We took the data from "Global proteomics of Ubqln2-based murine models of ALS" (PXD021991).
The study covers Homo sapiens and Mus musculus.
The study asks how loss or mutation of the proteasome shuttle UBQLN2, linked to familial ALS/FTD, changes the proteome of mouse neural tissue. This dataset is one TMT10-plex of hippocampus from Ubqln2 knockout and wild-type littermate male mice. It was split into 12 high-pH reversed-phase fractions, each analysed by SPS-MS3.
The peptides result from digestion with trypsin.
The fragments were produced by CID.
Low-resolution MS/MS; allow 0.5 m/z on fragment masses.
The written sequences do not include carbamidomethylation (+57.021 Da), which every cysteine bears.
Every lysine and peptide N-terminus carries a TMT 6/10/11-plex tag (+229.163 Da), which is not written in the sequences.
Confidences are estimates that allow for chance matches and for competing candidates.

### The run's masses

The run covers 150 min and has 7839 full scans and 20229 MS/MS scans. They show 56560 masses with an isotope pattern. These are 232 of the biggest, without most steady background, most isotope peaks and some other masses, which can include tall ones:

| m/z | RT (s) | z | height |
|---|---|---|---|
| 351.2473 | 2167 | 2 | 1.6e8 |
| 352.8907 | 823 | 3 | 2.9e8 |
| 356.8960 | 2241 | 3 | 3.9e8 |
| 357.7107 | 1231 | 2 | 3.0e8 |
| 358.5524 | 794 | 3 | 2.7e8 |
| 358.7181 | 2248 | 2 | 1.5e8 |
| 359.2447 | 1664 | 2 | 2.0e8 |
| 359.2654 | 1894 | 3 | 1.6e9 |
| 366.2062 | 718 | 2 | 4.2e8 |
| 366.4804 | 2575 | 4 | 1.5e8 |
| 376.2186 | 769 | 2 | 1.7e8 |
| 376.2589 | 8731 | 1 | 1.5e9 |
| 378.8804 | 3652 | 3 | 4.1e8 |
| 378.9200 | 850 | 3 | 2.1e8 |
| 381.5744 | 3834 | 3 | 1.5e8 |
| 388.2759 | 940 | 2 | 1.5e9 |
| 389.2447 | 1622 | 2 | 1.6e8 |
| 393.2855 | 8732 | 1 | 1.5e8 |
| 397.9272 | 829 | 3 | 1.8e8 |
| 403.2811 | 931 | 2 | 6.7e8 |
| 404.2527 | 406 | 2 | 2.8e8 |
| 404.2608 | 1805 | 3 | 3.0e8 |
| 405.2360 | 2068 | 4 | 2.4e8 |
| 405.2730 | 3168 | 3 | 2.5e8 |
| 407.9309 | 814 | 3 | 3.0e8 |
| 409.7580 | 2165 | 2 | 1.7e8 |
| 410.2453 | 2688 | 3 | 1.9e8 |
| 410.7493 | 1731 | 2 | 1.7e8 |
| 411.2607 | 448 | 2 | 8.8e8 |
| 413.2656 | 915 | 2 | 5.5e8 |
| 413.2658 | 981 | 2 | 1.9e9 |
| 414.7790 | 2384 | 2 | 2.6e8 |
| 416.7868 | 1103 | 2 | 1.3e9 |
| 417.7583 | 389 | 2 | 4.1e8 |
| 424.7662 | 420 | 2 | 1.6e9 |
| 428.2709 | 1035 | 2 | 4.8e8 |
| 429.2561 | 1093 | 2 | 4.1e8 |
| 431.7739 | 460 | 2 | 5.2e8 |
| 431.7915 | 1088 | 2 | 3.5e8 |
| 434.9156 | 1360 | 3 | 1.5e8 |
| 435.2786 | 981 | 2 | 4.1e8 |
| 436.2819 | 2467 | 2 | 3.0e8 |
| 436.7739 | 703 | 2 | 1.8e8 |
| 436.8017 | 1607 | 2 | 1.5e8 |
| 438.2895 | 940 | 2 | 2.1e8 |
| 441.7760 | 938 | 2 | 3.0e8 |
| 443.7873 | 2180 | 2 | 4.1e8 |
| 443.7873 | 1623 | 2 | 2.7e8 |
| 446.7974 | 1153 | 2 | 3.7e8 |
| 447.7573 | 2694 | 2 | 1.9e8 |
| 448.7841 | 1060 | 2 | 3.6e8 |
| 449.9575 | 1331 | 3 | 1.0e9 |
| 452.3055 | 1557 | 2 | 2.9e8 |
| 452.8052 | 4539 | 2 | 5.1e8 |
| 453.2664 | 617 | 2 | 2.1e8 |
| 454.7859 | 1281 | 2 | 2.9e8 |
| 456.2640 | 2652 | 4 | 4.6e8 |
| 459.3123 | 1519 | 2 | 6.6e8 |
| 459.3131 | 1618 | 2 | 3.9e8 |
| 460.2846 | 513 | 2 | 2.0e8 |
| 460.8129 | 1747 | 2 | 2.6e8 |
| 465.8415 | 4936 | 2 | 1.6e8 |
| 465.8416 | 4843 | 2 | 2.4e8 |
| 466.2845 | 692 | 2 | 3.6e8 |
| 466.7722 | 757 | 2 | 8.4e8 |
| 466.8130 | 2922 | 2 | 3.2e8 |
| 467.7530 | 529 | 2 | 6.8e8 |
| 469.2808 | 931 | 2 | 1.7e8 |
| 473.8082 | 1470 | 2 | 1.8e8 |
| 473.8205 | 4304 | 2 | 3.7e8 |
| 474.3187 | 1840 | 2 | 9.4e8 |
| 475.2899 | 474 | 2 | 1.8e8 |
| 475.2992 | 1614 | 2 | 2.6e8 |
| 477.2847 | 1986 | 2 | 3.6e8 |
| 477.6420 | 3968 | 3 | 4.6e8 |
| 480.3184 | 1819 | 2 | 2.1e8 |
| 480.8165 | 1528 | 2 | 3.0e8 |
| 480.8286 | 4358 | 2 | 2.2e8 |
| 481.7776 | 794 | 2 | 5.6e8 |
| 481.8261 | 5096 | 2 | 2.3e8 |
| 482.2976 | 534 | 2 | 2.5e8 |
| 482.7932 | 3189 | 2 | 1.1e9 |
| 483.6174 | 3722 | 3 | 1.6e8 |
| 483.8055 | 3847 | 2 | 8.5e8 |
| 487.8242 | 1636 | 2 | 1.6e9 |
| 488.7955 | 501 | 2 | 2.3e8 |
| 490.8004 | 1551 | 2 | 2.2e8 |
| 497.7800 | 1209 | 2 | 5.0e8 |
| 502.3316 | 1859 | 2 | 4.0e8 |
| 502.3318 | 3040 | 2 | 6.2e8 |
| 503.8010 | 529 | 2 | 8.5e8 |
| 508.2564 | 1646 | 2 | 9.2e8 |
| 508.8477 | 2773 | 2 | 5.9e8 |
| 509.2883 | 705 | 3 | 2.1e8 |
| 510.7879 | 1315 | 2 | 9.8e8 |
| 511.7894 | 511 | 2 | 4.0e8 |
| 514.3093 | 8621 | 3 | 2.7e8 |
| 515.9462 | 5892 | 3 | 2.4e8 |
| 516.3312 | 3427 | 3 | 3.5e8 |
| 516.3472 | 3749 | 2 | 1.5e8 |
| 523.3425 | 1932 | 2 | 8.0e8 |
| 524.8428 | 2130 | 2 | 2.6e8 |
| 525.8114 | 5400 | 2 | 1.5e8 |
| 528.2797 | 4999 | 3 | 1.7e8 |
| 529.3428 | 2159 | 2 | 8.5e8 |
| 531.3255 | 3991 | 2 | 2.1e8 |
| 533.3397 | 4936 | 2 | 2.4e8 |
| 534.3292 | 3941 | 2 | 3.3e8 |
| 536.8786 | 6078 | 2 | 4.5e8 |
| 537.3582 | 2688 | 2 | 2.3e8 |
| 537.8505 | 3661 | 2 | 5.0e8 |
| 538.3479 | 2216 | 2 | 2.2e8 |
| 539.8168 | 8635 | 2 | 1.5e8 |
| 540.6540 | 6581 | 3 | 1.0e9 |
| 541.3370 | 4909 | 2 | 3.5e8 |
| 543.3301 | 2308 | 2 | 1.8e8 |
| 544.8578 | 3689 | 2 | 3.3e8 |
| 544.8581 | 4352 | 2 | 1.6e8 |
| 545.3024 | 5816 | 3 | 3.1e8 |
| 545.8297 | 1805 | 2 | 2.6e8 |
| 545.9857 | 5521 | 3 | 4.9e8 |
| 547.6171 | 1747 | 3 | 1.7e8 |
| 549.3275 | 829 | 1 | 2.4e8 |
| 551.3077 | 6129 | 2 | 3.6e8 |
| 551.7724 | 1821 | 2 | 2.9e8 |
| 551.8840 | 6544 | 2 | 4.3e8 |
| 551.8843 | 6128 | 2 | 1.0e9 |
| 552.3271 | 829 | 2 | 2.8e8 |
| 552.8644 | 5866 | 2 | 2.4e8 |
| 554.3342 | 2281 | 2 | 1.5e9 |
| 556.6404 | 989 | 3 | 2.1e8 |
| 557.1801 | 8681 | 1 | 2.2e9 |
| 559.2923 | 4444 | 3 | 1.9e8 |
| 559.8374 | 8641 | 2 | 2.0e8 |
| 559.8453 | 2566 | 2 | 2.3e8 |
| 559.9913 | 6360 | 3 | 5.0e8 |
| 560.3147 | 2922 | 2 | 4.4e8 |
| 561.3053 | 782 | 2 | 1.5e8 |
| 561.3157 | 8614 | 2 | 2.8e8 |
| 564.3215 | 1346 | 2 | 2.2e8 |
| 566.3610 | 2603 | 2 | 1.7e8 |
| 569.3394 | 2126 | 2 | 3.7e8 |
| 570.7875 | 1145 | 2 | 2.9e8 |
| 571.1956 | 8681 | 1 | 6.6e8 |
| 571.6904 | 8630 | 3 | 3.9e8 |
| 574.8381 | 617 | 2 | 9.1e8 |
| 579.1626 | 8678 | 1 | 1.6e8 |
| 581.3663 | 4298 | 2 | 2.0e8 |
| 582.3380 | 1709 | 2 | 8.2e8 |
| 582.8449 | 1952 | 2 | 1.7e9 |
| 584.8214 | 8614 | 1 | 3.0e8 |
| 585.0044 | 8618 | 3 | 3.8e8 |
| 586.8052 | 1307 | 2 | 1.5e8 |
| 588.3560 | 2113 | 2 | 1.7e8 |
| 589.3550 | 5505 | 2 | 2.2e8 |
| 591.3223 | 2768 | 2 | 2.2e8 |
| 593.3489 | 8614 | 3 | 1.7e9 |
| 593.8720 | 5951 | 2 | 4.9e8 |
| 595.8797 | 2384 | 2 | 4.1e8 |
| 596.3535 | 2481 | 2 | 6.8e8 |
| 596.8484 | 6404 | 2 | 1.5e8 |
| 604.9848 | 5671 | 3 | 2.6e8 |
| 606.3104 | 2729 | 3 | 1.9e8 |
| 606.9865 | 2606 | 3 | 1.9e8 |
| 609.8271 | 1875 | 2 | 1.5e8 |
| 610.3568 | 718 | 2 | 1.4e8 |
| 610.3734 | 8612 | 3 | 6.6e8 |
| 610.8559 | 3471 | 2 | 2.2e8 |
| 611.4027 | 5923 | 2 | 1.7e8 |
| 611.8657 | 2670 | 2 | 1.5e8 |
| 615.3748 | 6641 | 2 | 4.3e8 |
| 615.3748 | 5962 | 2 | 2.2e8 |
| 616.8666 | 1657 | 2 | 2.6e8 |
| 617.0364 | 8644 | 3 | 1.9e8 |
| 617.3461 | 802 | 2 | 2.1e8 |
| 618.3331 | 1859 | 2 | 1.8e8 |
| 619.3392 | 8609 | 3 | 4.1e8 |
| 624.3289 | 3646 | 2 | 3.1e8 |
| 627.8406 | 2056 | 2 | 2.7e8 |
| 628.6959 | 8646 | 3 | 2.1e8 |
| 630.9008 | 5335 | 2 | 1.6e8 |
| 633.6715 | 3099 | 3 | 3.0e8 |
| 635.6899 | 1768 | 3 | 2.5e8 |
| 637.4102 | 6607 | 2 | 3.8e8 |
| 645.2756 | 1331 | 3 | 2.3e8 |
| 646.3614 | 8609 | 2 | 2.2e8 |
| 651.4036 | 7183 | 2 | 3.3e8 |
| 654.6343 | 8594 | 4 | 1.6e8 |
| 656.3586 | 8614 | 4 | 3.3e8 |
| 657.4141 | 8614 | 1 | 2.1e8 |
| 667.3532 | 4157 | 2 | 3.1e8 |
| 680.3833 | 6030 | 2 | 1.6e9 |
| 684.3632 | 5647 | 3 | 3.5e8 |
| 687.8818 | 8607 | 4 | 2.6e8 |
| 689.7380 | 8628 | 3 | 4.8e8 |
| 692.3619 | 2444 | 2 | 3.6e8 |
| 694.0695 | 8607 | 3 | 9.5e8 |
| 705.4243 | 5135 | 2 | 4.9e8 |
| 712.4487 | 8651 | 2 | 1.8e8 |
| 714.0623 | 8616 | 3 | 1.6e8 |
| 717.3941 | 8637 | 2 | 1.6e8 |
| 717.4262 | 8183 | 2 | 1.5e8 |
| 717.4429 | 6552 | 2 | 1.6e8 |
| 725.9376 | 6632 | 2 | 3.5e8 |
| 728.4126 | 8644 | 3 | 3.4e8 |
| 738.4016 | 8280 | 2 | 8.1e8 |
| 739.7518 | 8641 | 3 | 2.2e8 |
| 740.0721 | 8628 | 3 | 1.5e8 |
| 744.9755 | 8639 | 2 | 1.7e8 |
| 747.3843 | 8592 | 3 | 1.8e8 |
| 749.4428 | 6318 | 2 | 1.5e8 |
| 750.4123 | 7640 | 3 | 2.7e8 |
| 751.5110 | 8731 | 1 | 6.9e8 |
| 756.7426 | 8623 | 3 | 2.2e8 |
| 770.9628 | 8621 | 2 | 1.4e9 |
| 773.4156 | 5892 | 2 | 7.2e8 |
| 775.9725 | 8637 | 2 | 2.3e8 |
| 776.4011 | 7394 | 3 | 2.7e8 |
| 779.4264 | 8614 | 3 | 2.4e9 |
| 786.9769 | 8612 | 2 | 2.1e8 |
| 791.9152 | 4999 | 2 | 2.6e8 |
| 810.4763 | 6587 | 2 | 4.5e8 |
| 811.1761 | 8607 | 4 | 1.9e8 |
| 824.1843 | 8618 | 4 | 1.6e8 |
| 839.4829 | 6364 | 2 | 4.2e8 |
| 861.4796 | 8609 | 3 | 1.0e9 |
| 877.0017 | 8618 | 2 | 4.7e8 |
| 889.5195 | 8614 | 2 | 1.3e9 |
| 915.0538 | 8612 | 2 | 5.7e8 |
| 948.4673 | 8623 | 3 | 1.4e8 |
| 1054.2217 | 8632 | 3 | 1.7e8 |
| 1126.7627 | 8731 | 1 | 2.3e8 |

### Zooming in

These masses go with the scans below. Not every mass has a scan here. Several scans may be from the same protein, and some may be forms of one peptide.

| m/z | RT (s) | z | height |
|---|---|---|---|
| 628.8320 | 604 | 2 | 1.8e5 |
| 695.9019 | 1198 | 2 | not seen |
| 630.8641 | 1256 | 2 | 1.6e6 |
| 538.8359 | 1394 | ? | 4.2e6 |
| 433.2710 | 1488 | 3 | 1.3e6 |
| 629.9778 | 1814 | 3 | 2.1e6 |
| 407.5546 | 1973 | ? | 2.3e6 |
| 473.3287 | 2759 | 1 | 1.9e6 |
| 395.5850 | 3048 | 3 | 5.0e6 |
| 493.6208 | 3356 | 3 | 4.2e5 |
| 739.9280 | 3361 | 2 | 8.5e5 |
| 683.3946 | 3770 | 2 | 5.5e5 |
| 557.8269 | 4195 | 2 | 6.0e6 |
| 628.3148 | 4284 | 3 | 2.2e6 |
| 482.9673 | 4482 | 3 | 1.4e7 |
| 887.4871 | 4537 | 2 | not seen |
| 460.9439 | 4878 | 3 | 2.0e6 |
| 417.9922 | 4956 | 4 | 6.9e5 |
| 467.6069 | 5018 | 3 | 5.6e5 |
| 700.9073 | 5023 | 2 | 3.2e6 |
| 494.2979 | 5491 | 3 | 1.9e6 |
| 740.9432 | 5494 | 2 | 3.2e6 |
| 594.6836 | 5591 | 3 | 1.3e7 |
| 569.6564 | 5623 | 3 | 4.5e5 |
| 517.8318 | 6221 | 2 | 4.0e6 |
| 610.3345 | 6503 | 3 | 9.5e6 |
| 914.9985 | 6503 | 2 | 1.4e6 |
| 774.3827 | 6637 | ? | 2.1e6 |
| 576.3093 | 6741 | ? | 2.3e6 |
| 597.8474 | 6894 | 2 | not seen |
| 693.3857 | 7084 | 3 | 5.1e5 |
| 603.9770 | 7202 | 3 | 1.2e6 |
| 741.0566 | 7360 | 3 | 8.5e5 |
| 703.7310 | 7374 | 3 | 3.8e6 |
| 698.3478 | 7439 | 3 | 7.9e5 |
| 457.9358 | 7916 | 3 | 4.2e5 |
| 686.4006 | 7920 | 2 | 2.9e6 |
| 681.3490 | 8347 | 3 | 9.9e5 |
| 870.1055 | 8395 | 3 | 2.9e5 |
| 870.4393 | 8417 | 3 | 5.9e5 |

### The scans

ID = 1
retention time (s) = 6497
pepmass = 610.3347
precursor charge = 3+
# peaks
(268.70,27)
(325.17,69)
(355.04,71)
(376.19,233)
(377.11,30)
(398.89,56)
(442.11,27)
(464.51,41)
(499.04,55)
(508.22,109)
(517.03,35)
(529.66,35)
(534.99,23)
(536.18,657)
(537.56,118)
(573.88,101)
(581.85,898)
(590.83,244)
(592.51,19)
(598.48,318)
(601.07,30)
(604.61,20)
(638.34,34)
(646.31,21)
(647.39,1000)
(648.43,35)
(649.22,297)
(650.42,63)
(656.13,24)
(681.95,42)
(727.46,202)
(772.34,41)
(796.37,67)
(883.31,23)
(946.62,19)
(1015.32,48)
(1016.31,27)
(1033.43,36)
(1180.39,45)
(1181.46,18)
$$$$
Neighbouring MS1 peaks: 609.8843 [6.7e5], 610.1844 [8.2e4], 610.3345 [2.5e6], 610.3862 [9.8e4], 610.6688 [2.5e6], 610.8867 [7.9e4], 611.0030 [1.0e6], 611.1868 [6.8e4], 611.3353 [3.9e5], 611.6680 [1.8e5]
Peak labels:
y(1) +K	376.19
y(2) +C	536.18
y(2) 2+	268.70
y(3) +L	649.22
y(3) 2+	325.17
y(4) +F	796.37
y(5) +S	883.31
y(5) 2+	442.11
y(7) 2+ +SS	529.66
b(5)	772.34
b(8) +SSS	1033.43
b(9) +F	1180.39
b(9) 2+	590.83
b(10) 2+ +L	647.39
b(8)-H2O 2+	508.22
b(9)-H2O 2+	581.85
b(10)-H2O 2+	638.34
b(11) 2+ or y(11)-H2O 2+	727.46
y(1) iso1	377.11
b(9) iso1	1181.46
Possible identities:
#1 QATLESSSFLCK, almost certain, 99%

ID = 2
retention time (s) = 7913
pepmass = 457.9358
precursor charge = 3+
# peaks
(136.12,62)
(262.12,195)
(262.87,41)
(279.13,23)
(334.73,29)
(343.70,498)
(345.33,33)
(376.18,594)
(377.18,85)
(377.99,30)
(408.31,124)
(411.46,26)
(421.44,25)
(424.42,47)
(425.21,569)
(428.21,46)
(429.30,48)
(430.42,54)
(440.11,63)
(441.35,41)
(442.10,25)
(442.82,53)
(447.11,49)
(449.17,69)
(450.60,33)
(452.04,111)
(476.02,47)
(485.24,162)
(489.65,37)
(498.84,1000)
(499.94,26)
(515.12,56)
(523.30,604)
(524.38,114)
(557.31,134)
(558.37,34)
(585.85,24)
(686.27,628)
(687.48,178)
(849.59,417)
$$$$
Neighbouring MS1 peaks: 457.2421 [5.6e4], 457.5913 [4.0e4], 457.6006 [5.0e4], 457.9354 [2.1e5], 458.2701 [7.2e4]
Peak labels:
y(1) +K	376.18
y(2) +F	523.30
y(2) 2+	262.12
y(4) 2+ +EY	408.31
b(3) +DLV	557.31
b(4) 2+ +E	343.70
b(5) +Y	849.59
b(5) 2+	425.21
b(6) 2+ +F	498.84
y(3) or b(4)	686.27
prec-H2O 3+	452.04
Imm-Y	136.12
y(1) iso1	377.18
y(2) iso1	524.38
b(3) iso1	558.37
Possible identities:
#1 DLVEYFK, almost certain, 98%

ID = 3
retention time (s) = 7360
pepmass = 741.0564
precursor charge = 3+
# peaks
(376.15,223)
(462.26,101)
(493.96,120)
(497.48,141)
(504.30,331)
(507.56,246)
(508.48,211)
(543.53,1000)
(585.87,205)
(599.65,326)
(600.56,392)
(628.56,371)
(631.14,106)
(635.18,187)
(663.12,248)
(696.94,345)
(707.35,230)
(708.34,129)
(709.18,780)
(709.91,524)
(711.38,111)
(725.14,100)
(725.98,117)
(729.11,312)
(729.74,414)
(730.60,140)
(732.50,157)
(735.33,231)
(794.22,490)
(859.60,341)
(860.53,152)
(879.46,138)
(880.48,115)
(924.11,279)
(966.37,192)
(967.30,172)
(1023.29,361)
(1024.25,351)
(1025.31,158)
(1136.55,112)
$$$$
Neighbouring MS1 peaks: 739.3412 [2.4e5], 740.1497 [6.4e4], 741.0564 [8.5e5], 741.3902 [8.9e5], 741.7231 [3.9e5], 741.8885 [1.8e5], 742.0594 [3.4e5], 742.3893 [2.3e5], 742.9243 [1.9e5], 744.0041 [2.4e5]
Peak labels:
y(1) +K	376.15
y(2) +Q	504.30
y(3) +M	635.18
y(5) +DE	879.46
y(6) +S	966.37
y(7) +G	1023.29
y(8) +L	1136.55
b(4)	707.35
b(7) 2+ +FCA	543.53
b(8) 2+ +L	599.65
b(9) 2+ +G	628.56
b(11) 2+ +SD	729.74
b(12) 2+ +E	794.22
b(13) 2+ +M	859.60
prec-H2O 3+	735.33
b(4) iso1	708.34
Possible identities:
#1 QVLHFCALGSDEMQK, almost certain, 99%

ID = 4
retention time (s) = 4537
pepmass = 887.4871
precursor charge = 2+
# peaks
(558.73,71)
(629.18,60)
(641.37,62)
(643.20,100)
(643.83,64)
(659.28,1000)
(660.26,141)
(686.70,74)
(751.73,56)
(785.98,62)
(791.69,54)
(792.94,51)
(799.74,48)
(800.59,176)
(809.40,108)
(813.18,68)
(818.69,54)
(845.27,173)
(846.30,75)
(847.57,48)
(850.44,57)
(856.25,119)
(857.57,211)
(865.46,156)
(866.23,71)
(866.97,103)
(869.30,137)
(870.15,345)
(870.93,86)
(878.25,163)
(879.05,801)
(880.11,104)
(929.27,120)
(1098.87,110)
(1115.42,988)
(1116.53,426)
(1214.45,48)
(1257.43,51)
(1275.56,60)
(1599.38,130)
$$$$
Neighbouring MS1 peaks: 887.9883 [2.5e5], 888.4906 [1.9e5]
Peak labels:
y(6)	659.28
y(8) +AD	845.27
y(12)	1275.56
b(6)	929.27
b(8) +AD	1115.42
b(9) +V	1214.45
b(10) 2+ +A	643.20
b(11) 2+ +S	686.70
y(6)-H2O	641.37
y(12)-H2O	1257.43
y(12)-H2O 2+	629.18
b(13) 2+ or b(5)	800.59
prec-H2O 2+	878.25
y(6) iso1	660.26
y(8) iso1	846.30
b(8) iso1	1116.53
Possible identities:
#1 LRETAEADVASLNR, almost certain, 99%

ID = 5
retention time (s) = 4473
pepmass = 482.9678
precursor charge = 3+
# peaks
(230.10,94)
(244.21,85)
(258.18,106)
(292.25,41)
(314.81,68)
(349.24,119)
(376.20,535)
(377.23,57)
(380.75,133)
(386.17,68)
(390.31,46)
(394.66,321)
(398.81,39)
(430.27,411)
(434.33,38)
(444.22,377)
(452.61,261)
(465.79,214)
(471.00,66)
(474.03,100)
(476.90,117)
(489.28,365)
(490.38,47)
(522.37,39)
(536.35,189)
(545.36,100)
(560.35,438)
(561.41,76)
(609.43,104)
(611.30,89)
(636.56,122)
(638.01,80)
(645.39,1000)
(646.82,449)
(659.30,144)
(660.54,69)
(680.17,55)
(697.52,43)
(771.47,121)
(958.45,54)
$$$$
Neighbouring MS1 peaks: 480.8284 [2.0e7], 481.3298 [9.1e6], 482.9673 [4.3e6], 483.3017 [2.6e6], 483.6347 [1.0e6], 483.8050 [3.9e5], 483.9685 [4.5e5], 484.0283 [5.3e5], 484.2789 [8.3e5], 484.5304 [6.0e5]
Peak labels:
y(1) +K	376.20
y(2) +I	489.28
y(3) +A	560.35
y(4) +V	659.30
b(1) +R	386.17
b(2) 2+ +E	258.18
b(3) 2+ +I	314.81
b(4) 2+ +C	394.66
b(5) 2+ +V	444.22
b(6) +A	958.45
b(7) 2+ +I	536.35
y(7)-H2O 2+	522.37
b(3)-NH3	611.30
prec-H2O 3+	476.90
y(1) iso1	377.23
y(2) iso1	490.38
y(3) iso1	561.41
Possible identities:
#1 REICVAIK, almost certain, 99%

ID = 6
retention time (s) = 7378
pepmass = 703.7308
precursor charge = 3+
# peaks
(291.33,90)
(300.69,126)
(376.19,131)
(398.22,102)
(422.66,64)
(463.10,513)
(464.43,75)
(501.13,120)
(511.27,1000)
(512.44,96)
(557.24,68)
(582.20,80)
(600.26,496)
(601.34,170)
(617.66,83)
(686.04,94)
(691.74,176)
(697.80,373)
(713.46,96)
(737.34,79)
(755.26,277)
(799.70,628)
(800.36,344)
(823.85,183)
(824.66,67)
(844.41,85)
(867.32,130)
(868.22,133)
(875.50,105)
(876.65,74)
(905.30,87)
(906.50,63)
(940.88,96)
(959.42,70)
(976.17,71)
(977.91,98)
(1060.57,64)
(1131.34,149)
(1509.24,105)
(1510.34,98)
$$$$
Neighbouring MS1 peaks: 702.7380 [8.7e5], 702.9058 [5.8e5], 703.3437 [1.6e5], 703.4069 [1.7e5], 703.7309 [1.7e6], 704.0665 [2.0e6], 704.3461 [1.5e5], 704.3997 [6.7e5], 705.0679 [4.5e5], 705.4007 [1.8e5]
Peak labels:
y(1) +K	376.19
y(2) +S	463.10
y(3) +H	600.26
y(3) 2+	300.69
y(4) +L	713.46
y(5) +M	844.41
y(5) 2+	422.66
y(6) +D	959.42
y(7) +T	1060.57
y(9) 2+ +SS	617.66
y(13) 2+	799.70
b(2) +PA	398.22
b(3) +I	511.27
b(7)	875.50
b(13) 2+	755.26
b(14) 2+ +H	823.85
b(15) 2+ +S	867.32
y(3)-H2O	582.20
prec-H2O 3+	697.80
b(3) iso1	512.44
y(3) iso1	601.34
b(7) iso1	876.65
Possible identities:
#1 PAIPPVASSTDMLHSK, almost certain, 99%

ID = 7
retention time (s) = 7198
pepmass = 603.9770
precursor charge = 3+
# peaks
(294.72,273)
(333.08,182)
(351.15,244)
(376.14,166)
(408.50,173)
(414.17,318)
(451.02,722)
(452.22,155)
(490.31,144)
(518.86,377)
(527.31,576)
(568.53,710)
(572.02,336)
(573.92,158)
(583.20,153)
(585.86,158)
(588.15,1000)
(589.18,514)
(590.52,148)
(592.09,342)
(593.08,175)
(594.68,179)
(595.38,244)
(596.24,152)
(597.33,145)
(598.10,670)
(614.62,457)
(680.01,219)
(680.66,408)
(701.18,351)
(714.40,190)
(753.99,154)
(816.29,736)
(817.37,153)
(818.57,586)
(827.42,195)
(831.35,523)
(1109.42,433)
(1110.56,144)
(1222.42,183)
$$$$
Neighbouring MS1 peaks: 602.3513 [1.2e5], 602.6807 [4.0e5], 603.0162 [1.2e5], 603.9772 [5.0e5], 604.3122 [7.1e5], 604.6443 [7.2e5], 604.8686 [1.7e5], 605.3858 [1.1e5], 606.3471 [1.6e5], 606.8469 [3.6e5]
Peak labels:
y(3) +FER	451.02
y(4) +H	588.15
y(4) 2+	294.72
y(5) +L	701.18
y(5) 2+	351.15
y(6) +D	816.29
y(6) 2+	408.50
y(7) 2+ +Y	490.31
y(8) 2+ +G	518.86
b(2) +AI	414.17
b(3) +L	527.31
b(6) +SCG	831.35
b(8) +YD	1109.42
b(9) +L	1222.42
b(10) 2+ +H	680.66
b(11) 2+ +F	753.99
b(12) 2+ +E	818.57
prec-H2O 3+	598.10
y(3) iso1	452.22
y(4) iso1	589.18
y(6) iso1	817.37
b(8) iso1	1110.56
Possible identities:
#1 AILSCGYDLHFER, almost certain, 99%

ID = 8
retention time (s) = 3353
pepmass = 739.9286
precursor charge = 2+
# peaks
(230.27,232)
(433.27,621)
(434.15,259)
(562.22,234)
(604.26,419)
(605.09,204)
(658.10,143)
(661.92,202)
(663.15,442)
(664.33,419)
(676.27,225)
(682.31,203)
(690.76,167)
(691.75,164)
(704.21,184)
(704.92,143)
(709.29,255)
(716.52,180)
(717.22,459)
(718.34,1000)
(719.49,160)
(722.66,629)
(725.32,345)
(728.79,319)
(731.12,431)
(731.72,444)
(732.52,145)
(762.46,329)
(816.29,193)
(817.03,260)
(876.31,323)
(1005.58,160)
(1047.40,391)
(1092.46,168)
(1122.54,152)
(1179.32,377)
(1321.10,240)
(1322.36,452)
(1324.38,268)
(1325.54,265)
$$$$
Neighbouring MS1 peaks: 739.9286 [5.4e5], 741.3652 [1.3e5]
Peak labels:
y(2) +GK	433.27
y(3) +E	562.22
y(4) +T	663.15
y(5) +V	762.46
b(4)	604.26
b(5) +I	717.22
b(6) +V	816.29
prec-H2O 2+	731.12
prec-NH3 2+	731.72
b(4) iso1	605.09
Possible identities:
#1 ASSEIVTEGK, almost certain, 99%

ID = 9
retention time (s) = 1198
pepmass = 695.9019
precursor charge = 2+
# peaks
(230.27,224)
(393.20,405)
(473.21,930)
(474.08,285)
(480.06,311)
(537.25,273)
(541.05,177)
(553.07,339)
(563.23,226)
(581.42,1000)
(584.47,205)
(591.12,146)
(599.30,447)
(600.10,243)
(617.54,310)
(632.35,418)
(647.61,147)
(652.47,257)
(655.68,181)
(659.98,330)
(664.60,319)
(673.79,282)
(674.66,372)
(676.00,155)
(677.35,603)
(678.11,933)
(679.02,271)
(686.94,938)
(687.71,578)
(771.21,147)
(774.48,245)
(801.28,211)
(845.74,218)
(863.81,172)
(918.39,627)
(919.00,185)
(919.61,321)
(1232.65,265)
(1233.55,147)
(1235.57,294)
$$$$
Peak labels:
y(2) +PK	473.21
y(5) +TAE	774.48
y(6) +A	845.74
b(4)	617.54
b(7) +TAE	918.39
y(3)-H2O	584.47
b(4)-H2O	599.30
prec-H2O 2+	686.94
y(2) iso1	474.08
Possible identities:
#1 SQTATAEPK, almost certain, 98%

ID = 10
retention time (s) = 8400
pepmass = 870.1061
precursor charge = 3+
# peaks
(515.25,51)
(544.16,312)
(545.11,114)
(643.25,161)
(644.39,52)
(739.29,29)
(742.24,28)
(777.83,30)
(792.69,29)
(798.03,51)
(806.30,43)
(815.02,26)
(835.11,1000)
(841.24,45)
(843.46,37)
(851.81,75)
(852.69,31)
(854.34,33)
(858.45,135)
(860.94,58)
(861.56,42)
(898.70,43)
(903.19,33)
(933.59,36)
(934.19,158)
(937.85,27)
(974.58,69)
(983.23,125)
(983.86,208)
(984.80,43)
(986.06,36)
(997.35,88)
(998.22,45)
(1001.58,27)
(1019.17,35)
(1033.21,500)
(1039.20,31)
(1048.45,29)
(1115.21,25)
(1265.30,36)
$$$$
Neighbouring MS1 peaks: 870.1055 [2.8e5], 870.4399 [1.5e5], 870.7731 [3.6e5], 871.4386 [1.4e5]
Peak labels:
y(5)	544.16
y(6) +V	643.25
y(7) +V	742.24
y(10) +MGA	1001.58
y(15) 2+	777.83
y(16) 2+ +G	806.30
b(3) +GPM	515.25
b(8)	997.35
b(17) 2+	934.19
b(18) 2+ +V	983.86
b(19) 2+ +V	1033.21
y(5) iso1	545.11
y(6) iso1	644.39
b(8) iso1	998.22
Possible identities:
#1 GPMPSGIQGPNPMNMGAVVPQGSR, highly likely, 90%

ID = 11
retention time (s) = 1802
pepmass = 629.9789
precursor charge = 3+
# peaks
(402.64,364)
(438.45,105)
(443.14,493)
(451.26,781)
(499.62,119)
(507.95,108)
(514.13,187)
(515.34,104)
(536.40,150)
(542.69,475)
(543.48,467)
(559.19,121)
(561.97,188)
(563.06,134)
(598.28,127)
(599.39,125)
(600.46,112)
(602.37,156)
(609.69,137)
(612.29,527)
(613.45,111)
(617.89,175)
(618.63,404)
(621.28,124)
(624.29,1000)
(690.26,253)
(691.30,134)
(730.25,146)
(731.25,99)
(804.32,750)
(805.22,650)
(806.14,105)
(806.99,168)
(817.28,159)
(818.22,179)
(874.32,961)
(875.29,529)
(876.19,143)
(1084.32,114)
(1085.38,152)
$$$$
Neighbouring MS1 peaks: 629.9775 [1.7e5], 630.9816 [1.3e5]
Peak labels:
y(4)	514.13
y(6) +TD	730.25
y(7) +S	817.28
y(8) +G	874.32
y(10) +PL	1084.32
y(10) 2+	542.69
y(12) 3+ +QN	443.14
b(4)	690.26
b(5) +N	804.32
b(5) 2+	402.64
b(6) 2+ +P	451.26
b(7) 2+ +L	507.95
b(8) 2+ +G	536.40
b(13) 2+	806.99
b(10)-H2O 2+	621.28
b(4) iso1	691.30
y(8) iso1	875.29
Possible identities:
#1 CTAQNPLGSTDTHTR, almost certain, 99%

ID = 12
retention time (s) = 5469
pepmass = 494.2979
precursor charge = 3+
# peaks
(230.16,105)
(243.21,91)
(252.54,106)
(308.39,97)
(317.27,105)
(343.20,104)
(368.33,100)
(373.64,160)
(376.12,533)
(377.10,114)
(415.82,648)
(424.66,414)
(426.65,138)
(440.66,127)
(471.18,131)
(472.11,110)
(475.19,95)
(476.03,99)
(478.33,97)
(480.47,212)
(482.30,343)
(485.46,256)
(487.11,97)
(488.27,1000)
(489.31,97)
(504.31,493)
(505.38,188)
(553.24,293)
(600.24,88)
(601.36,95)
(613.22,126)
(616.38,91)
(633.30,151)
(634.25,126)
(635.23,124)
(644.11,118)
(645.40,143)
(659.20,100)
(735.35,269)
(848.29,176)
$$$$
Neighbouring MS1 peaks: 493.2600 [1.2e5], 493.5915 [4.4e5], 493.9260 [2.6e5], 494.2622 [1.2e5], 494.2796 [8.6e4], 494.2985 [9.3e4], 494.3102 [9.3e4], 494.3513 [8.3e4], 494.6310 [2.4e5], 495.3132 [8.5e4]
Peak labels:
y(1) +K	376.12
y(2) +Q	504.31
y(3) +E	633.30
y(3) 2+	317.27
y(4) 2+ +L	373.64
b(4)	735.35
b(4) 2+	368.33
b(5) +L	848.29
b(7) 2+ +EQ	553.24
b(5)-H2O 2+	415.82
b(5) 2+ or y(5) 2+	424.66
prec-H2O 3+	488.27
y(1) iso1	377.10
y(2) iso1	505.38
Possible identities:
#1 YQLTLEQK, almost certain, 99%

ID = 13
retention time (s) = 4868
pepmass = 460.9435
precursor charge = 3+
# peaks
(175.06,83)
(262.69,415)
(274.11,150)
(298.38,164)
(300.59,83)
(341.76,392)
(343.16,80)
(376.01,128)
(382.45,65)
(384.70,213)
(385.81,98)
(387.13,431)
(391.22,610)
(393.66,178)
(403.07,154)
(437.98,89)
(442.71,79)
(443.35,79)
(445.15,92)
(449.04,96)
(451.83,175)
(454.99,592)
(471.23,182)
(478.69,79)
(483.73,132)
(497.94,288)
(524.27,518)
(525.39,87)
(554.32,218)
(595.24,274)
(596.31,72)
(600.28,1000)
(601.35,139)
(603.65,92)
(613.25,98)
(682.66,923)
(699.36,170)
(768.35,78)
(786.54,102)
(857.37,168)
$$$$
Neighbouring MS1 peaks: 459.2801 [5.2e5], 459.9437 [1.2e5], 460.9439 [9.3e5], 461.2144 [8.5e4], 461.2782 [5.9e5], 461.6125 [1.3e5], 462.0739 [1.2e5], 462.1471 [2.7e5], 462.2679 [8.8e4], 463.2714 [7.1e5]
Peak labels:
y(1) +R	175.06
y(2) +V	274.11
y(3) +L	387.13
y(4) +H	524.27
y(4) 2+	262.69
y(6) 2+ +SA	341.76
y(7) 2+ +V	391.22
b(1) +L	343.16
b(2) +Q	471.23
b(3) +E	600.28
b(4) +V	699.36
b(5) 2+ +S	393.66
b(6) +A	857.37
b(7) 2+ +H	497.94
b(8) 2+ +L	554.32
b(9) 2+ +V	603.65
b(5)-H2O	768.35
b(5)-H2O 2+	384.70
a(2)	443.35
prec-H2O 3+	454.99
y(4) iso1	525.39
b(3) iso1	601.35
Possible identities:
#1 LQEVSAHLVR, almost certain, 99%

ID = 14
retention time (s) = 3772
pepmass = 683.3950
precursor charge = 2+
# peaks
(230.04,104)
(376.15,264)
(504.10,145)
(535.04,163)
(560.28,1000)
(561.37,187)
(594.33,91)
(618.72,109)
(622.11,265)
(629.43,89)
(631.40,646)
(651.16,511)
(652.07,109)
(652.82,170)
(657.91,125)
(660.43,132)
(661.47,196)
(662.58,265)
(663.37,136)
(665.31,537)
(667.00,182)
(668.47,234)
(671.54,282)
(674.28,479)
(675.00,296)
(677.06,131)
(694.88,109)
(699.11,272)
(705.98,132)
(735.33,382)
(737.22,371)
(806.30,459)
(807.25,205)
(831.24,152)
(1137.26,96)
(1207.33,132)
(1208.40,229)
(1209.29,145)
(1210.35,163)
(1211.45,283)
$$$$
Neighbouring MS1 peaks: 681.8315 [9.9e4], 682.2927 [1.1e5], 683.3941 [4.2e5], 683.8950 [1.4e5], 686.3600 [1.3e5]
Peak labels:
y(3) +PSK	560.28
y(4) +A	631.40
y(6) +SI	831.24
b(3) +SSM	535.04
b(4) +S	622.11
b(5) +I	735.33
b(6) +A	806.30
y(1) or a(2)	376.15
prec-H2O 2+	674.28
y(3) iso1	561.37
b(6) iso1	807.25
Possible identities:
#1 SSMSIAPSK, almost certain, 98%

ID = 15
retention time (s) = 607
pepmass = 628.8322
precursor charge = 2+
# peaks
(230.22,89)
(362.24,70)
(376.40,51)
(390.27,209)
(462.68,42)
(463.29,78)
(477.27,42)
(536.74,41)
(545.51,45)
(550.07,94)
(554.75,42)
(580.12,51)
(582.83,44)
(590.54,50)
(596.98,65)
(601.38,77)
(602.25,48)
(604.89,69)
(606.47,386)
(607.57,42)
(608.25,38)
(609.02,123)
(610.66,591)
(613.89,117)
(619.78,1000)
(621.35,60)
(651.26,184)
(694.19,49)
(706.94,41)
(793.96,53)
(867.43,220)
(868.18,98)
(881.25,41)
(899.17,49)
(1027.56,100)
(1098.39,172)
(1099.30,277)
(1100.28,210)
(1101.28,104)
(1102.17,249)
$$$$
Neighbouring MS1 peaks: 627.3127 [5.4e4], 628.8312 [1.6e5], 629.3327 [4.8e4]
Peak labels:
y(1) +K	376.40
y(2) +S	463.29
y(3) +S	550.07
y(4) +T	651.26
y(6) +SE	867.43
b(1) +C	390.27
b(2) +S	477.27
b(3) +E	606.47
b(6) +TSS	881.25
a(1)	362.24
prec-H2O 2+	619.78
b(3) iso1	607.57
Possible identities:
#1 CSETSSK, almost certain, 99%

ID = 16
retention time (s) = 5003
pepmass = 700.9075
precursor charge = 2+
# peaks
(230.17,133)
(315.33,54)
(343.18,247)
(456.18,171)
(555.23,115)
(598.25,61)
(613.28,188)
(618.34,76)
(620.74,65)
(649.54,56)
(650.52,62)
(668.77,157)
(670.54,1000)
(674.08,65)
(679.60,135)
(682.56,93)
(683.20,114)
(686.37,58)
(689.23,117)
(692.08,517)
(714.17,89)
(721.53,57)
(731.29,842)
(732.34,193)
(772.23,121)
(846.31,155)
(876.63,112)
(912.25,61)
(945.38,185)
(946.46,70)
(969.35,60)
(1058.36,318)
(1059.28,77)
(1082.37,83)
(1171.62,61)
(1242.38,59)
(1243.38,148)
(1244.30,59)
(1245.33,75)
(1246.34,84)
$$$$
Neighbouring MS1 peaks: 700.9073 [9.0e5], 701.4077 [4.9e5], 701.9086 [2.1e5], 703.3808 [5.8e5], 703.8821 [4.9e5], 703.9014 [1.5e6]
Peak labels:
y(7)	731.29
y(8) +D	846.31
y(9) +V	945.38
y(10) +L	1058.36
b(1) +L	343.18
b(2) +L	456.18
b(3) +V	555.23
b(4) +D	670.54
b(6) +NQ	912.25
b(7) +G	969.35
b(8) +L	1082.37
y(7)-NH3	714.17
a(1)	315.33
prec-H2O 2+	692.08
y(7) iso1	732.34
y(9) iso1	946.46
y(10) iso1	1059.28
Possible identities:
#1 LLVDNQGLSGR, almost certain, 99%

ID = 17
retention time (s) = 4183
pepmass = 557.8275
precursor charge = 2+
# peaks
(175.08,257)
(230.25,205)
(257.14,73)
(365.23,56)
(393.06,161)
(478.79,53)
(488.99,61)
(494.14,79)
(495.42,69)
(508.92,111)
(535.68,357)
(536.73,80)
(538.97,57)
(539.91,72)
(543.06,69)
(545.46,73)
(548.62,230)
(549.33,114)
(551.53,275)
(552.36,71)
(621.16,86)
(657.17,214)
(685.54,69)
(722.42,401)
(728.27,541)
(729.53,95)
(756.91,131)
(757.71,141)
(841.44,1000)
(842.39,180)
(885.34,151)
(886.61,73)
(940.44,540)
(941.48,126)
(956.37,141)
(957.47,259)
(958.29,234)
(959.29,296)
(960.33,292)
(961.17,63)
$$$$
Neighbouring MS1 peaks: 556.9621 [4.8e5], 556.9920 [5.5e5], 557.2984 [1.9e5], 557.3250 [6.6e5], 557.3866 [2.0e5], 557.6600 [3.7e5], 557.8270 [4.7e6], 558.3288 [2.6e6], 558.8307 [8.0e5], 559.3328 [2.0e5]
Peak labels:
y(1) +R	175.08
y(5)	621.16
y(6) +T	722.42
b(1) +Y	393.06
b(2) +T	494.14
b(3) +Y	657.17
b(4) +A	728.27
b(5) +L	841.44
b(6) +V	940.44
y(2)-NH3	257.14
a(1)	365.23
prec-H2O 2+	548.62
b(5) iso1	842.39
b(6) iso1	941.48
Possible identities:
#1 YTYALVR, almost certain, 99%

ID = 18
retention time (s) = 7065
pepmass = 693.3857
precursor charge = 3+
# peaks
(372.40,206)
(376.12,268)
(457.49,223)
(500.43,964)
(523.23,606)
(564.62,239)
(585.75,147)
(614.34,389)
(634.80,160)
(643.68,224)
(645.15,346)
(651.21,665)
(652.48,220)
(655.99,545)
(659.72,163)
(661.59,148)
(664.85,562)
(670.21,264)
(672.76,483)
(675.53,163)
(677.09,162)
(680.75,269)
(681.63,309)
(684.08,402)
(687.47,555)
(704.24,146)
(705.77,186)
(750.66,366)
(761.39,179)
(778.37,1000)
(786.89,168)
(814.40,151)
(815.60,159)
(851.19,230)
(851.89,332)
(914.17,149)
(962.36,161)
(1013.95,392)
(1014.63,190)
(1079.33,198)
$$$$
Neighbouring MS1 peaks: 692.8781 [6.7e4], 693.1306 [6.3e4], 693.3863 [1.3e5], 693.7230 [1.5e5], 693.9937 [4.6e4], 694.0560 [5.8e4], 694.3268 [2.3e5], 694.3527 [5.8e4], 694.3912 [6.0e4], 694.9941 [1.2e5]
Peak labels:
y(1) +K	376.12
y(2) +F	523.23
y(3) +Q	651.21
y(5) +TV	851.19
y(7) +EV	1079.33
b(6) 2+	500.43
b(7) 2+ +E	564.62
b(8) 2+ +V	614.34
b(9) 2+ +T	664.85
b(11) 2+ +VQ	778.37
b(12) 2+ +F	851.89
a(4)	670.21
prec-H2O 3+	687.47
Possible identities:
#1 RPQSWDEVTVQFK, almost certain, 99%

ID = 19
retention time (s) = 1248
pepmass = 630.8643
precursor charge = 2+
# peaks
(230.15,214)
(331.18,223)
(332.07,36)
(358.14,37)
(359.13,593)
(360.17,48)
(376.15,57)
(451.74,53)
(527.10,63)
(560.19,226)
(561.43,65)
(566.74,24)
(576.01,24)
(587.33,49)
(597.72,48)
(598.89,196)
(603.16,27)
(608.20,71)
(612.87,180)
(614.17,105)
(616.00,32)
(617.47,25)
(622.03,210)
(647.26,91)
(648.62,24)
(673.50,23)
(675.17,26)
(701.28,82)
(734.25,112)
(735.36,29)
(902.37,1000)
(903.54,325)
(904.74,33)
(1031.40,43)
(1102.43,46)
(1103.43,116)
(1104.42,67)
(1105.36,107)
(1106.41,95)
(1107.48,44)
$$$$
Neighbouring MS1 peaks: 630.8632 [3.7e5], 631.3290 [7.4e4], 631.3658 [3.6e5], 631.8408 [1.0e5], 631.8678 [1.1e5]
Peak labels:
y(1) +K	376.15
y(3) +PS	560.19
y(4) +S	647.26
y(5) +S	734.25
y(7) +PA	902.37
y(7) 2+	451.74
b(1) +E	359.13
b(3) +PA	527.10
b(4) +S	614.17
b(5) +S	701.28
y(1)-H2O	358.14
a(1)	331.18
prec-H2O 2+	622.03
b(1) iso1	360.17
y(5) iso1	735.36
y(7) iso1	903.54
Possible identities:
#1 EPASSPSK, almost certain, 98%

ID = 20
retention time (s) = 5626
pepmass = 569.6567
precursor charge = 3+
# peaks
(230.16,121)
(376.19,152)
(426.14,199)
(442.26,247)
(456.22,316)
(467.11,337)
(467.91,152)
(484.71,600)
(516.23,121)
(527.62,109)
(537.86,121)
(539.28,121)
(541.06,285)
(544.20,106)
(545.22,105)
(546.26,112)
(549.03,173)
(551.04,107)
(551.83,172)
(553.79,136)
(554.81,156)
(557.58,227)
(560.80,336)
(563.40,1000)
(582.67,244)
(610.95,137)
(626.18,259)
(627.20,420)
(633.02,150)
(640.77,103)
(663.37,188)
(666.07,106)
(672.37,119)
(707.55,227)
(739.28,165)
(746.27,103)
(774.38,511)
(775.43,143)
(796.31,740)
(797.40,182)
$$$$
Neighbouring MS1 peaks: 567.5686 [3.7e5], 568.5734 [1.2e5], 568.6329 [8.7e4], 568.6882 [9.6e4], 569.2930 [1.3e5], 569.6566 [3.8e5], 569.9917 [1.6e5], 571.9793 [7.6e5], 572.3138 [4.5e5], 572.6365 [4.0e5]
Peak labels:
y(4)	426.14
y(6) +TV	626.18
y(7) +L	739.28
y(8) +G	796.31
y(9) 2+ +H	467.11
b(4)	627.20
b(5) +F	774.38
b(6) 2+ +H	456.22
b(7) 2+ +G	484.71
b(9)-H2O 2+	582.67
a(5)	746.27
b(8) 2+ or y(10) 2+	541.06
b(5) iso1	775.43
y(8) iso1	797.40
Possible identities:
#1 TAPQFHGLTVPGPR, highly likely, 90%

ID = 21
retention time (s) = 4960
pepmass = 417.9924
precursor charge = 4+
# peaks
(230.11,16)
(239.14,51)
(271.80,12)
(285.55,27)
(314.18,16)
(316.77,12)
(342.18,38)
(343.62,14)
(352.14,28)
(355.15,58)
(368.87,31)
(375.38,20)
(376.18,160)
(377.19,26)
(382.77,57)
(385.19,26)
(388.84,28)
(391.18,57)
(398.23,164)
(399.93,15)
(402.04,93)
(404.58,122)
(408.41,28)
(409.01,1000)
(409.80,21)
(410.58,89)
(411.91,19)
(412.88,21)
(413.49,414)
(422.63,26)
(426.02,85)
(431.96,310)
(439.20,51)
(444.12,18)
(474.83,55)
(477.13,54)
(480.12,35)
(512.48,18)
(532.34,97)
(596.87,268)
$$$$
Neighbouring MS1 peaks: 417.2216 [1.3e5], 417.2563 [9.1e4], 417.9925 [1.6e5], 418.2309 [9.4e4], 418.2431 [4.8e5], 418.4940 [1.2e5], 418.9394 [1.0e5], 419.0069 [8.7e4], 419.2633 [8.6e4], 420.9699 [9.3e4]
Peak labels:
y(1) +K	376.18
y(2) +T	477.13
b(2) +IH	480.12
b(5) 2+ +FHI	439.20
b(6) 2+ +A	474.83
b(7) 2+ +D	532.34
b(8) 2+ +E	596.87
b(8) 3+	398.23
b(9) 3+ +T	431.96
prec-H2O 4+	413.49
y(1) iso1	377.19
Possible identities:
#1 IHFHIADETK, almost certain, 99%

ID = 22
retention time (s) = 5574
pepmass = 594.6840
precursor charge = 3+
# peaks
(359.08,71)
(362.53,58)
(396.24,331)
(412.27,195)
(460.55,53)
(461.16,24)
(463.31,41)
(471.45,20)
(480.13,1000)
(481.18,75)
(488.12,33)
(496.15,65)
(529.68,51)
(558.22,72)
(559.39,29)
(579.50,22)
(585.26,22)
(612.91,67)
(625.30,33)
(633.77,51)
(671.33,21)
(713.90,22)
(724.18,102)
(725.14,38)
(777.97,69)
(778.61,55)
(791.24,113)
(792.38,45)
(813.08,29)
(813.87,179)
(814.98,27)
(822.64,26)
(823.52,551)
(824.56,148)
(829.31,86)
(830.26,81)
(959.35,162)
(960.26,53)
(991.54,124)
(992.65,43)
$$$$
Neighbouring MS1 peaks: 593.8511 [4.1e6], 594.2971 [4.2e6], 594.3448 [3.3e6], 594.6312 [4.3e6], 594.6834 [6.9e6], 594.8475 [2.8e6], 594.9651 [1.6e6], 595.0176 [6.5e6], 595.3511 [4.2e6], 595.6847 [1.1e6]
Peak labels:
y(2) +SK	463.31
y(5) +PCA	791.24
y(5) 2+	396.24
y(7) +PA	959.35
y(7) 2+	480.13
y(8) 2+ +V	529.68
b(5)	625.30
b(6) +V	724.18
b(7) +V	823.52
b(7) 2+	412.27
b(9) +PA	991.54
b(9) 2+	496.15
y(1)-NH3	359.08
b(6) iso1	725.14
y(5) iso1	792.38
b(7) iso1	824.56
y(7) iso1	960.26
b(9) iso1	992.65
Possible identities:
#1 AVAPGVVPAPCASK, highly likely, 90%

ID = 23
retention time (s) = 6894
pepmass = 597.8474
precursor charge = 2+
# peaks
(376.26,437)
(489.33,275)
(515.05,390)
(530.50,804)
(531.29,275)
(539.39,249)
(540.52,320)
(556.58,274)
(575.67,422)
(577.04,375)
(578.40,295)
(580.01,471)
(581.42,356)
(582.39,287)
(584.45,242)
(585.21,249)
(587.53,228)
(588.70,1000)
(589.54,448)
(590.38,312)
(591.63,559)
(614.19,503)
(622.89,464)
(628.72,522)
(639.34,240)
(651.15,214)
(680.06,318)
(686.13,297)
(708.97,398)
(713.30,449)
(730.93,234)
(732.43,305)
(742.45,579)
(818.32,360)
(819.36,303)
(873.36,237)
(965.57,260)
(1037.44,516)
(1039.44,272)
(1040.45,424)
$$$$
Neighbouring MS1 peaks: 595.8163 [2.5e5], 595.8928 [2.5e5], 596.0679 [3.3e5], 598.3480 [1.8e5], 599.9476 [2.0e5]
Peak labels:
y(5)	680.06
b(3) +TAL	515.05
b(4) +V	614.19
b(5) +Q	742.45
b(6) +M	873.36
prec-H2O 2+	588.70
Possible identities:
#1 TALVQMFR, highly likely, 90%

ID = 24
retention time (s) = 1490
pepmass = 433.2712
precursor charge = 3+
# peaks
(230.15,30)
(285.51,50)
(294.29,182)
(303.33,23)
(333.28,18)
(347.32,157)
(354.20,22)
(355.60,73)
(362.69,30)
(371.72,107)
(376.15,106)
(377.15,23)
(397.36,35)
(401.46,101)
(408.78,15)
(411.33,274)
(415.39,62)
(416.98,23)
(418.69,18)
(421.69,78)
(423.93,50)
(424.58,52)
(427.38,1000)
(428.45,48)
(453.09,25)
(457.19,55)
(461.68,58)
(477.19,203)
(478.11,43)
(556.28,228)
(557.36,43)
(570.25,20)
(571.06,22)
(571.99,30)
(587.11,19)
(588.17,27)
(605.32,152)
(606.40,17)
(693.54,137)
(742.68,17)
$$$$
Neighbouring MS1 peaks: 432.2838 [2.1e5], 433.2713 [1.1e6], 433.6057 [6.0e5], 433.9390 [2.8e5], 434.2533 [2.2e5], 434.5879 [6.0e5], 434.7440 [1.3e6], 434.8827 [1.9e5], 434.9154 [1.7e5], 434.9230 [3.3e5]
Peak labels:
y(1) +K	376.15
y(2) +T	477.19
y(3) +Q	605.32
y(4) 2+ +H	371.72
b(2) +NI	457.19
b(3) +V	556.28
b(4) 2+ +H	347.32
b(5) 2+ +Q	411.33
b(6) 2+ +T	461.68
prec-H2O 3+	427.38
y(1) iso1	377.15
y(2) iso1	478.11
b(3) iso1	557.36
y(3) iso1	606.40
Possible identities:
#1 NIVHQTK, almost certain, 99%

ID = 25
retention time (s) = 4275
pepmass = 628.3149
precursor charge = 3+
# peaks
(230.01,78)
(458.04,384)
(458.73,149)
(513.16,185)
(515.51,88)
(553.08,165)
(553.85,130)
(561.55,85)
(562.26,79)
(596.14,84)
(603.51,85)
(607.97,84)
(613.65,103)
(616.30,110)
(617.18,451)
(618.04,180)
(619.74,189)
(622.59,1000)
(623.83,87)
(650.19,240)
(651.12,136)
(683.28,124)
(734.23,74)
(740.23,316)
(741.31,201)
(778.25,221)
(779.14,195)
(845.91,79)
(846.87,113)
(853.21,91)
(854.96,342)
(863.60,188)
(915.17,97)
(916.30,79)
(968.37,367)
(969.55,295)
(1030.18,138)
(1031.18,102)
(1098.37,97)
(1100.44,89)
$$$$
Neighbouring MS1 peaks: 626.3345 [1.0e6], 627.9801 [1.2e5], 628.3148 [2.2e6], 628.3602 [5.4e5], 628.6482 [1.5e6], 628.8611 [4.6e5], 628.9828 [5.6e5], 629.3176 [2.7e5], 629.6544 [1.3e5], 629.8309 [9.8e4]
Peak labels:
y(5)	650.19
y(6) +Q	778.25
y(7) +H	915.17
y(7) 2+	458.04
y(8) +D	1030.18
y(8) 2+	515.51
b(3) +GPE	513.16
b(7)	968.37
b(8) 2+ +H	553.08
b(9) 2+ +Q	617.18
b(10) 2+ +M	683.28
b(13) 2+ +NTE	854.96
y(10)-H2O 2+	619.74
b(13)-H2O 2+	845.91
b(5) or b(11) 2+	740.23
prec-H2O 3+	622.59
y(8) iso1	1031.18
Possible identities:
#1 GPENLLDHQMNTER, almost certain, 99%

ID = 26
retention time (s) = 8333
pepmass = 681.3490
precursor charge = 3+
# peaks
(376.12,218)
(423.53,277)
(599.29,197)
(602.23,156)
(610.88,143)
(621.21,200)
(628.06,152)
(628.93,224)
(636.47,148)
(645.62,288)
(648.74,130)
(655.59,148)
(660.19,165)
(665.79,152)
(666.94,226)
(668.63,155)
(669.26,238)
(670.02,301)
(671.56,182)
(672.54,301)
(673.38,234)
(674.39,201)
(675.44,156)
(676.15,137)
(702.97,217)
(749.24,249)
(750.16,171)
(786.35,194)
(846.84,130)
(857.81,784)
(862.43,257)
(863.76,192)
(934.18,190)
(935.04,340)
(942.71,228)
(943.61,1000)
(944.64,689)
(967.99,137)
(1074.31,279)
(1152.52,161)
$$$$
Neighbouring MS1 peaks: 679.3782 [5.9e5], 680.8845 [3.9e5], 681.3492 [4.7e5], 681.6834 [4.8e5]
Peak labels:
y(13) 2+	857.81
b(3) +VYE	621.21
b(4) +Q	749.24
b(5) +L	862.43
Possible identities:
#1 VYEQLCEFVEANRR, highly likely, 90%

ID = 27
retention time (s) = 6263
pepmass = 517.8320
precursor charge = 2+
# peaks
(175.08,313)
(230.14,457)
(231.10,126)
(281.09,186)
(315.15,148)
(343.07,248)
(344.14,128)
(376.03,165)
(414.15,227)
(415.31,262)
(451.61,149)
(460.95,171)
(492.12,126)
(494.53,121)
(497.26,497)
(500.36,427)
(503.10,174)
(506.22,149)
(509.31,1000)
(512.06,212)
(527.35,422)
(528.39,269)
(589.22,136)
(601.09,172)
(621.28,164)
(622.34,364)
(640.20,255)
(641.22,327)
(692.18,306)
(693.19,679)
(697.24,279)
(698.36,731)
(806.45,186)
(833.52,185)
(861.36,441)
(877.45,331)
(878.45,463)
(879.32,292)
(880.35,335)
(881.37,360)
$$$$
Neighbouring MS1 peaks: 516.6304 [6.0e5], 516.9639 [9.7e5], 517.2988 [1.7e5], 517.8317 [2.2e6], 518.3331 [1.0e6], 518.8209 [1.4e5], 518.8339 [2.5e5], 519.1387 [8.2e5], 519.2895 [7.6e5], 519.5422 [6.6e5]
Peak labels:
y(1) +R	175.08
y(5)	621.28
y(6) +A	692.18
b(1) +L	343.07
b(2) +A	414.15
b(3) +I	527.35
b(4) +L	640.20
b(5) +G	697.24
b(4)-H2O	622.34
a(1)	315.15
Possible identities:
#1 LAILGYR, more likely than not, 80%
#2 IAILGYR, less likely, 15%
The sequence fits with Ile and with Leu.

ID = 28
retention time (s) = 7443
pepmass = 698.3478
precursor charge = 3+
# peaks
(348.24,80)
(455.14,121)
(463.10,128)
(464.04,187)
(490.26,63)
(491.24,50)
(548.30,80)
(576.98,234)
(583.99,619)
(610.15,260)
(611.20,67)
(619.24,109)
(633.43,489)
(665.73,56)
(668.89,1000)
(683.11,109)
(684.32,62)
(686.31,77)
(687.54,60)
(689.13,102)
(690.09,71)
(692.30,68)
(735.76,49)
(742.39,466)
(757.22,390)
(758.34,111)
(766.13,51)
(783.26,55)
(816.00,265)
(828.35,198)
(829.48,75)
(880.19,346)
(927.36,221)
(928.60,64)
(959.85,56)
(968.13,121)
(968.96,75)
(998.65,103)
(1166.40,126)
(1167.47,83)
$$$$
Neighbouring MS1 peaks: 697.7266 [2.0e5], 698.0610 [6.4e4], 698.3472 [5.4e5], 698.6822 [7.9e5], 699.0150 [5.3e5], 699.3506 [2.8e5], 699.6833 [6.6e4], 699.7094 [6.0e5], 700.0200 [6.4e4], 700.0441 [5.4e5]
Peak labels:
y(3) +QCR	463.10
y(4) +F	610.15
y(5) +F	757.22
y(6) +A	828.35
y(10)	1166.40
y(10) 2+	583.99
y(13) 2+ +AMT	735.76
b(4) 2+	348.24
b(6) +MT	927.36
b(6) 2+	464.04
b(8) 2+ +PA	548.30
b(9) 2+ +G	576.98
b(10) 2+ +L	633.43
b(11) 2+ +A	668.89
b(12) 2+ +F	742.39
b(13) 2+ +F	816.00
b(14) 2+ +Q	880.19
b(15) 2+ +C	959.85
b(6)-H2O 2+	455.14
prec-H2O 3+	692.30
y(4) iso1	611.20
y(5) iso1	758.34
y(6) iso1	829.48
y(10) iso1	1167.47
Possible identities:
#1 HQEAMTPAGLAFFQCR, almost certain, 99%

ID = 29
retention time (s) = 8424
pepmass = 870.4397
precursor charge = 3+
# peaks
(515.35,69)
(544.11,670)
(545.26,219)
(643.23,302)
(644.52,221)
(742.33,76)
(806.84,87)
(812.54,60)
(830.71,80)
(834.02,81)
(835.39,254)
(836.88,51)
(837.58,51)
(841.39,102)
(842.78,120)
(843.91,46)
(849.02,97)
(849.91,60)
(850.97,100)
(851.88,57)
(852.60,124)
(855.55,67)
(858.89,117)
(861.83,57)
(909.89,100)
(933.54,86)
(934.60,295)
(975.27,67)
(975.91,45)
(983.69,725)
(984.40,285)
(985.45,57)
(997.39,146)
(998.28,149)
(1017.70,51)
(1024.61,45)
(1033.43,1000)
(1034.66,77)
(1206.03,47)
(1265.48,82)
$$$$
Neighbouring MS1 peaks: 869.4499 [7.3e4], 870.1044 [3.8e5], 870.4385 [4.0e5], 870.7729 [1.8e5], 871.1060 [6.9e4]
Peak labels:
y(5)	544.11
y(6) +V	643.23
y(7) +V	742.33
y(16) 2+	806.84
b(3) +GPM	515.35
b(8)	997.39
b(11) +GPN	1265.48
b(18) 2+	983.69
b(19) 2+ +V	1033.43
y(10)-NH3	984.40
a(7)	841.39
y(5) iso1	545.26
y(10)-NH3 iso1	985.45
Possible identities:
#1 GPMPSGIQGPNPMNMGAVVPQGSR at M+1, highly likely, 85%

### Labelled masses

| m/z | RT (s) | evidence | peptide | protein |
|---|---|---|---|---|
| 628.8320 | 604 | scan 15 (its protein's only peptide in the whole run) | CSETSSK | Rai14 (rests on one peptide) |
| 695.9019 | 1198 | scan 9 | SQTATAEPK | Abcc3 |
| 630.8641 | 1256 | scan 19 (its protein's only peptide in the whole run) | EPASSPSK | Ncor2 (rests on one peptide) |
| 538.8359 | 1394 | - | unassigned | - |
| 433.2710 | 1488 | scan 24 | NIVHQTK | Aftph |
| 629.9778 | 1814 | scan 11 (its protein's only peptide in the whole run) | CTAQNPLGSTDTHTR | Igsf21 (rests on one peptide) |
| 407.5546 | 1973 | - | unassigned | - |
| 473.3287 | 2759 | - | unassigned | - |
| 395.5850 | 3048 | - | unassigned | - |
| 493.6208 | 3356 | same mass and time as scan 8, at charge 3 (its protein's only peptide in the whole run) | ASSEIVTEGK | Senp7 (rests on one peptide) |
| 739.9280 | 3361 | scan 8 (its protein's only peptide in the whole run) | ASSEIVTEGK | Senp7 (rests on one peptide) |
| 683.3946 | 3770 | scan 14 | SSMSIAPSK | Usp54 |
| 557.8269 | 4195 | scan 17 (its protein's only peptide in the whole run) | YTYALVR | Ubxn6 (rests on one peptide) |
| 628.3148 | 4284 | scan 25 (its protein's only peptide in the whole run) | GPENLLDHQMNTER | Mia2 (rests on one peptide) |
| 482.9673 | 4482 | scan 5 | REICVAIK | Epha4 |
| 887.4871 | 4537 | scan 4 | LRETAEADVASLNR | a variant or close relative of Tpm1 |
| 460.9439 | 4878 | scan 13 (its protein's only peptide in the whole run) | LQEVSAHLVR | Armc6 (rests on one peptide) |
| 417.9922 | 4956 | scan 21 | IHFHIADETK | Usp54 |
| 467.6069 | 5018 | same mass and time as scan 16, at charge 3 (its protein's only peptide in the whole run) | LLVDNQGLSGR | Sash1 (rests on one peptide) |
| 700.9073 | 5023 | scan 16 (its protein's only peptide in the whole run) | LLVDNQGLSGR | Sash1 (rests on one peptide) |
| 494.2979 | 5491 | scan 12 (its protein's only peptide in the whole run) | YQLTLEQK | Rundc3b (rests on one peptide) |
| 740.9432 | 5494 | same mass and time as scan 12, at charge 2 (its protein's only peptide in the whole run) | YQLTLEQK | Rundc3b (rests on one peptide) |
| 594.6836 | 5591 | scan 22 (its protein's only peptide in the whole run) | AVAPGVVPAPCASK | Cpne7 (rests on one peptide) |
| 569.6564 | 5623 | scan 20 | TAPQFHGLTVPGPR | Ajm1 |
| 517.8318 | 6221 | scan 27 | LAILGYR (I or L uncertain) | Abcc3 (or a close relative) |
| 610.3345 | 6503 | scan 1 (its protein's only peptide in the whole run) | QATLESSSFLCK | Gucy1a2 (rests on one peptide) |
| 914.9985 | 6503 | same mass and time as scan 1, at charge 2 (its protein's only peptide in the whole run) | QATLESSSFLCK | Gucy1a2 (rests on one peptide) |
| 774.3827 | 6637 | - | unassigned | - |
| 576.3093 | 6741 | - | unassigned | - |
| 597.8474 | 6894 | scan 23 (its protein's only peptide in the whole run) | TALVQMFR | Ift27 (rests on one peptide) |
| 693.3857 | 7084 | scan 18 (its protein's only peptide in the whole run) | RPQSWDEVTVQFK | Gprasp1 (rests on one peptide) |
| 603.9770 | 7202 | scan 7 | AILSCGYDLHFER | Hectd4 |
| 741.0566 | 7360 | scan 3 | QVLHFCALGSDEMQK | Iqsec3 |
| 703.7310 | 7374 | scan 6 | PAIPPVASSTDMLHSK | Ckap5 |
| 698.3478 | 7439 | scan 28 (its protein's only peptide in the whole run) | HQEAMTPAGLAFFQCR | Mrpl38 (rests on one peptide) |
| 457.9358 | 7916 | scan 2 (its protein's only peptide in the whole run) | DLVEYFK | Atl2 (rests on one peptide) |
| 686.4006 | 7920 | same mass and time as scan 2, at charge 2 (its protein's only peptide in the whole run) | DLVEYFK | Atl2 (rests on one peptide) |
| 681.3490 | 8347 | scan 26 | VYEQLCEFVEANRR | Ajm1 |
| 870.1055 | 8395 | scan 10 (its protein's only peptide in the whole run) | GPMPSGIQGPNPMNMGAVVPQGSR | Cstf2 (rests on one peptide) |
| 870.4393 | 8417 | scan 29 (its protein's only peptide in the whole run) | GPMPSGIQGPNPMNMGAVVPQGSR at M+1 | Cstf2 (rests on one peptide) |

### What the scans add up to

- Scans 9 and 27: 2 peptides of ATP-binding cassette sub-family C member 3 (Abcc3, B2RX12). These scans cover residues 226-232 and 270-278 of its 1523 residues. 1 of the peptides could also come from a close relative.
- Scans 14 and 21: 2 peptides of Ubiquitin carboxyl-terminal hydrolase 54 (Usp54, Q8BL06). These scans cover residues 23-31 and 132-141 of its 1588 residues.
- Scans 20 and 26: 2 peptides of Apical junction component 1 homolog (Ajm1, A2AJA9). These scans cover residues 218-231 and 918-931 of its 974 residues.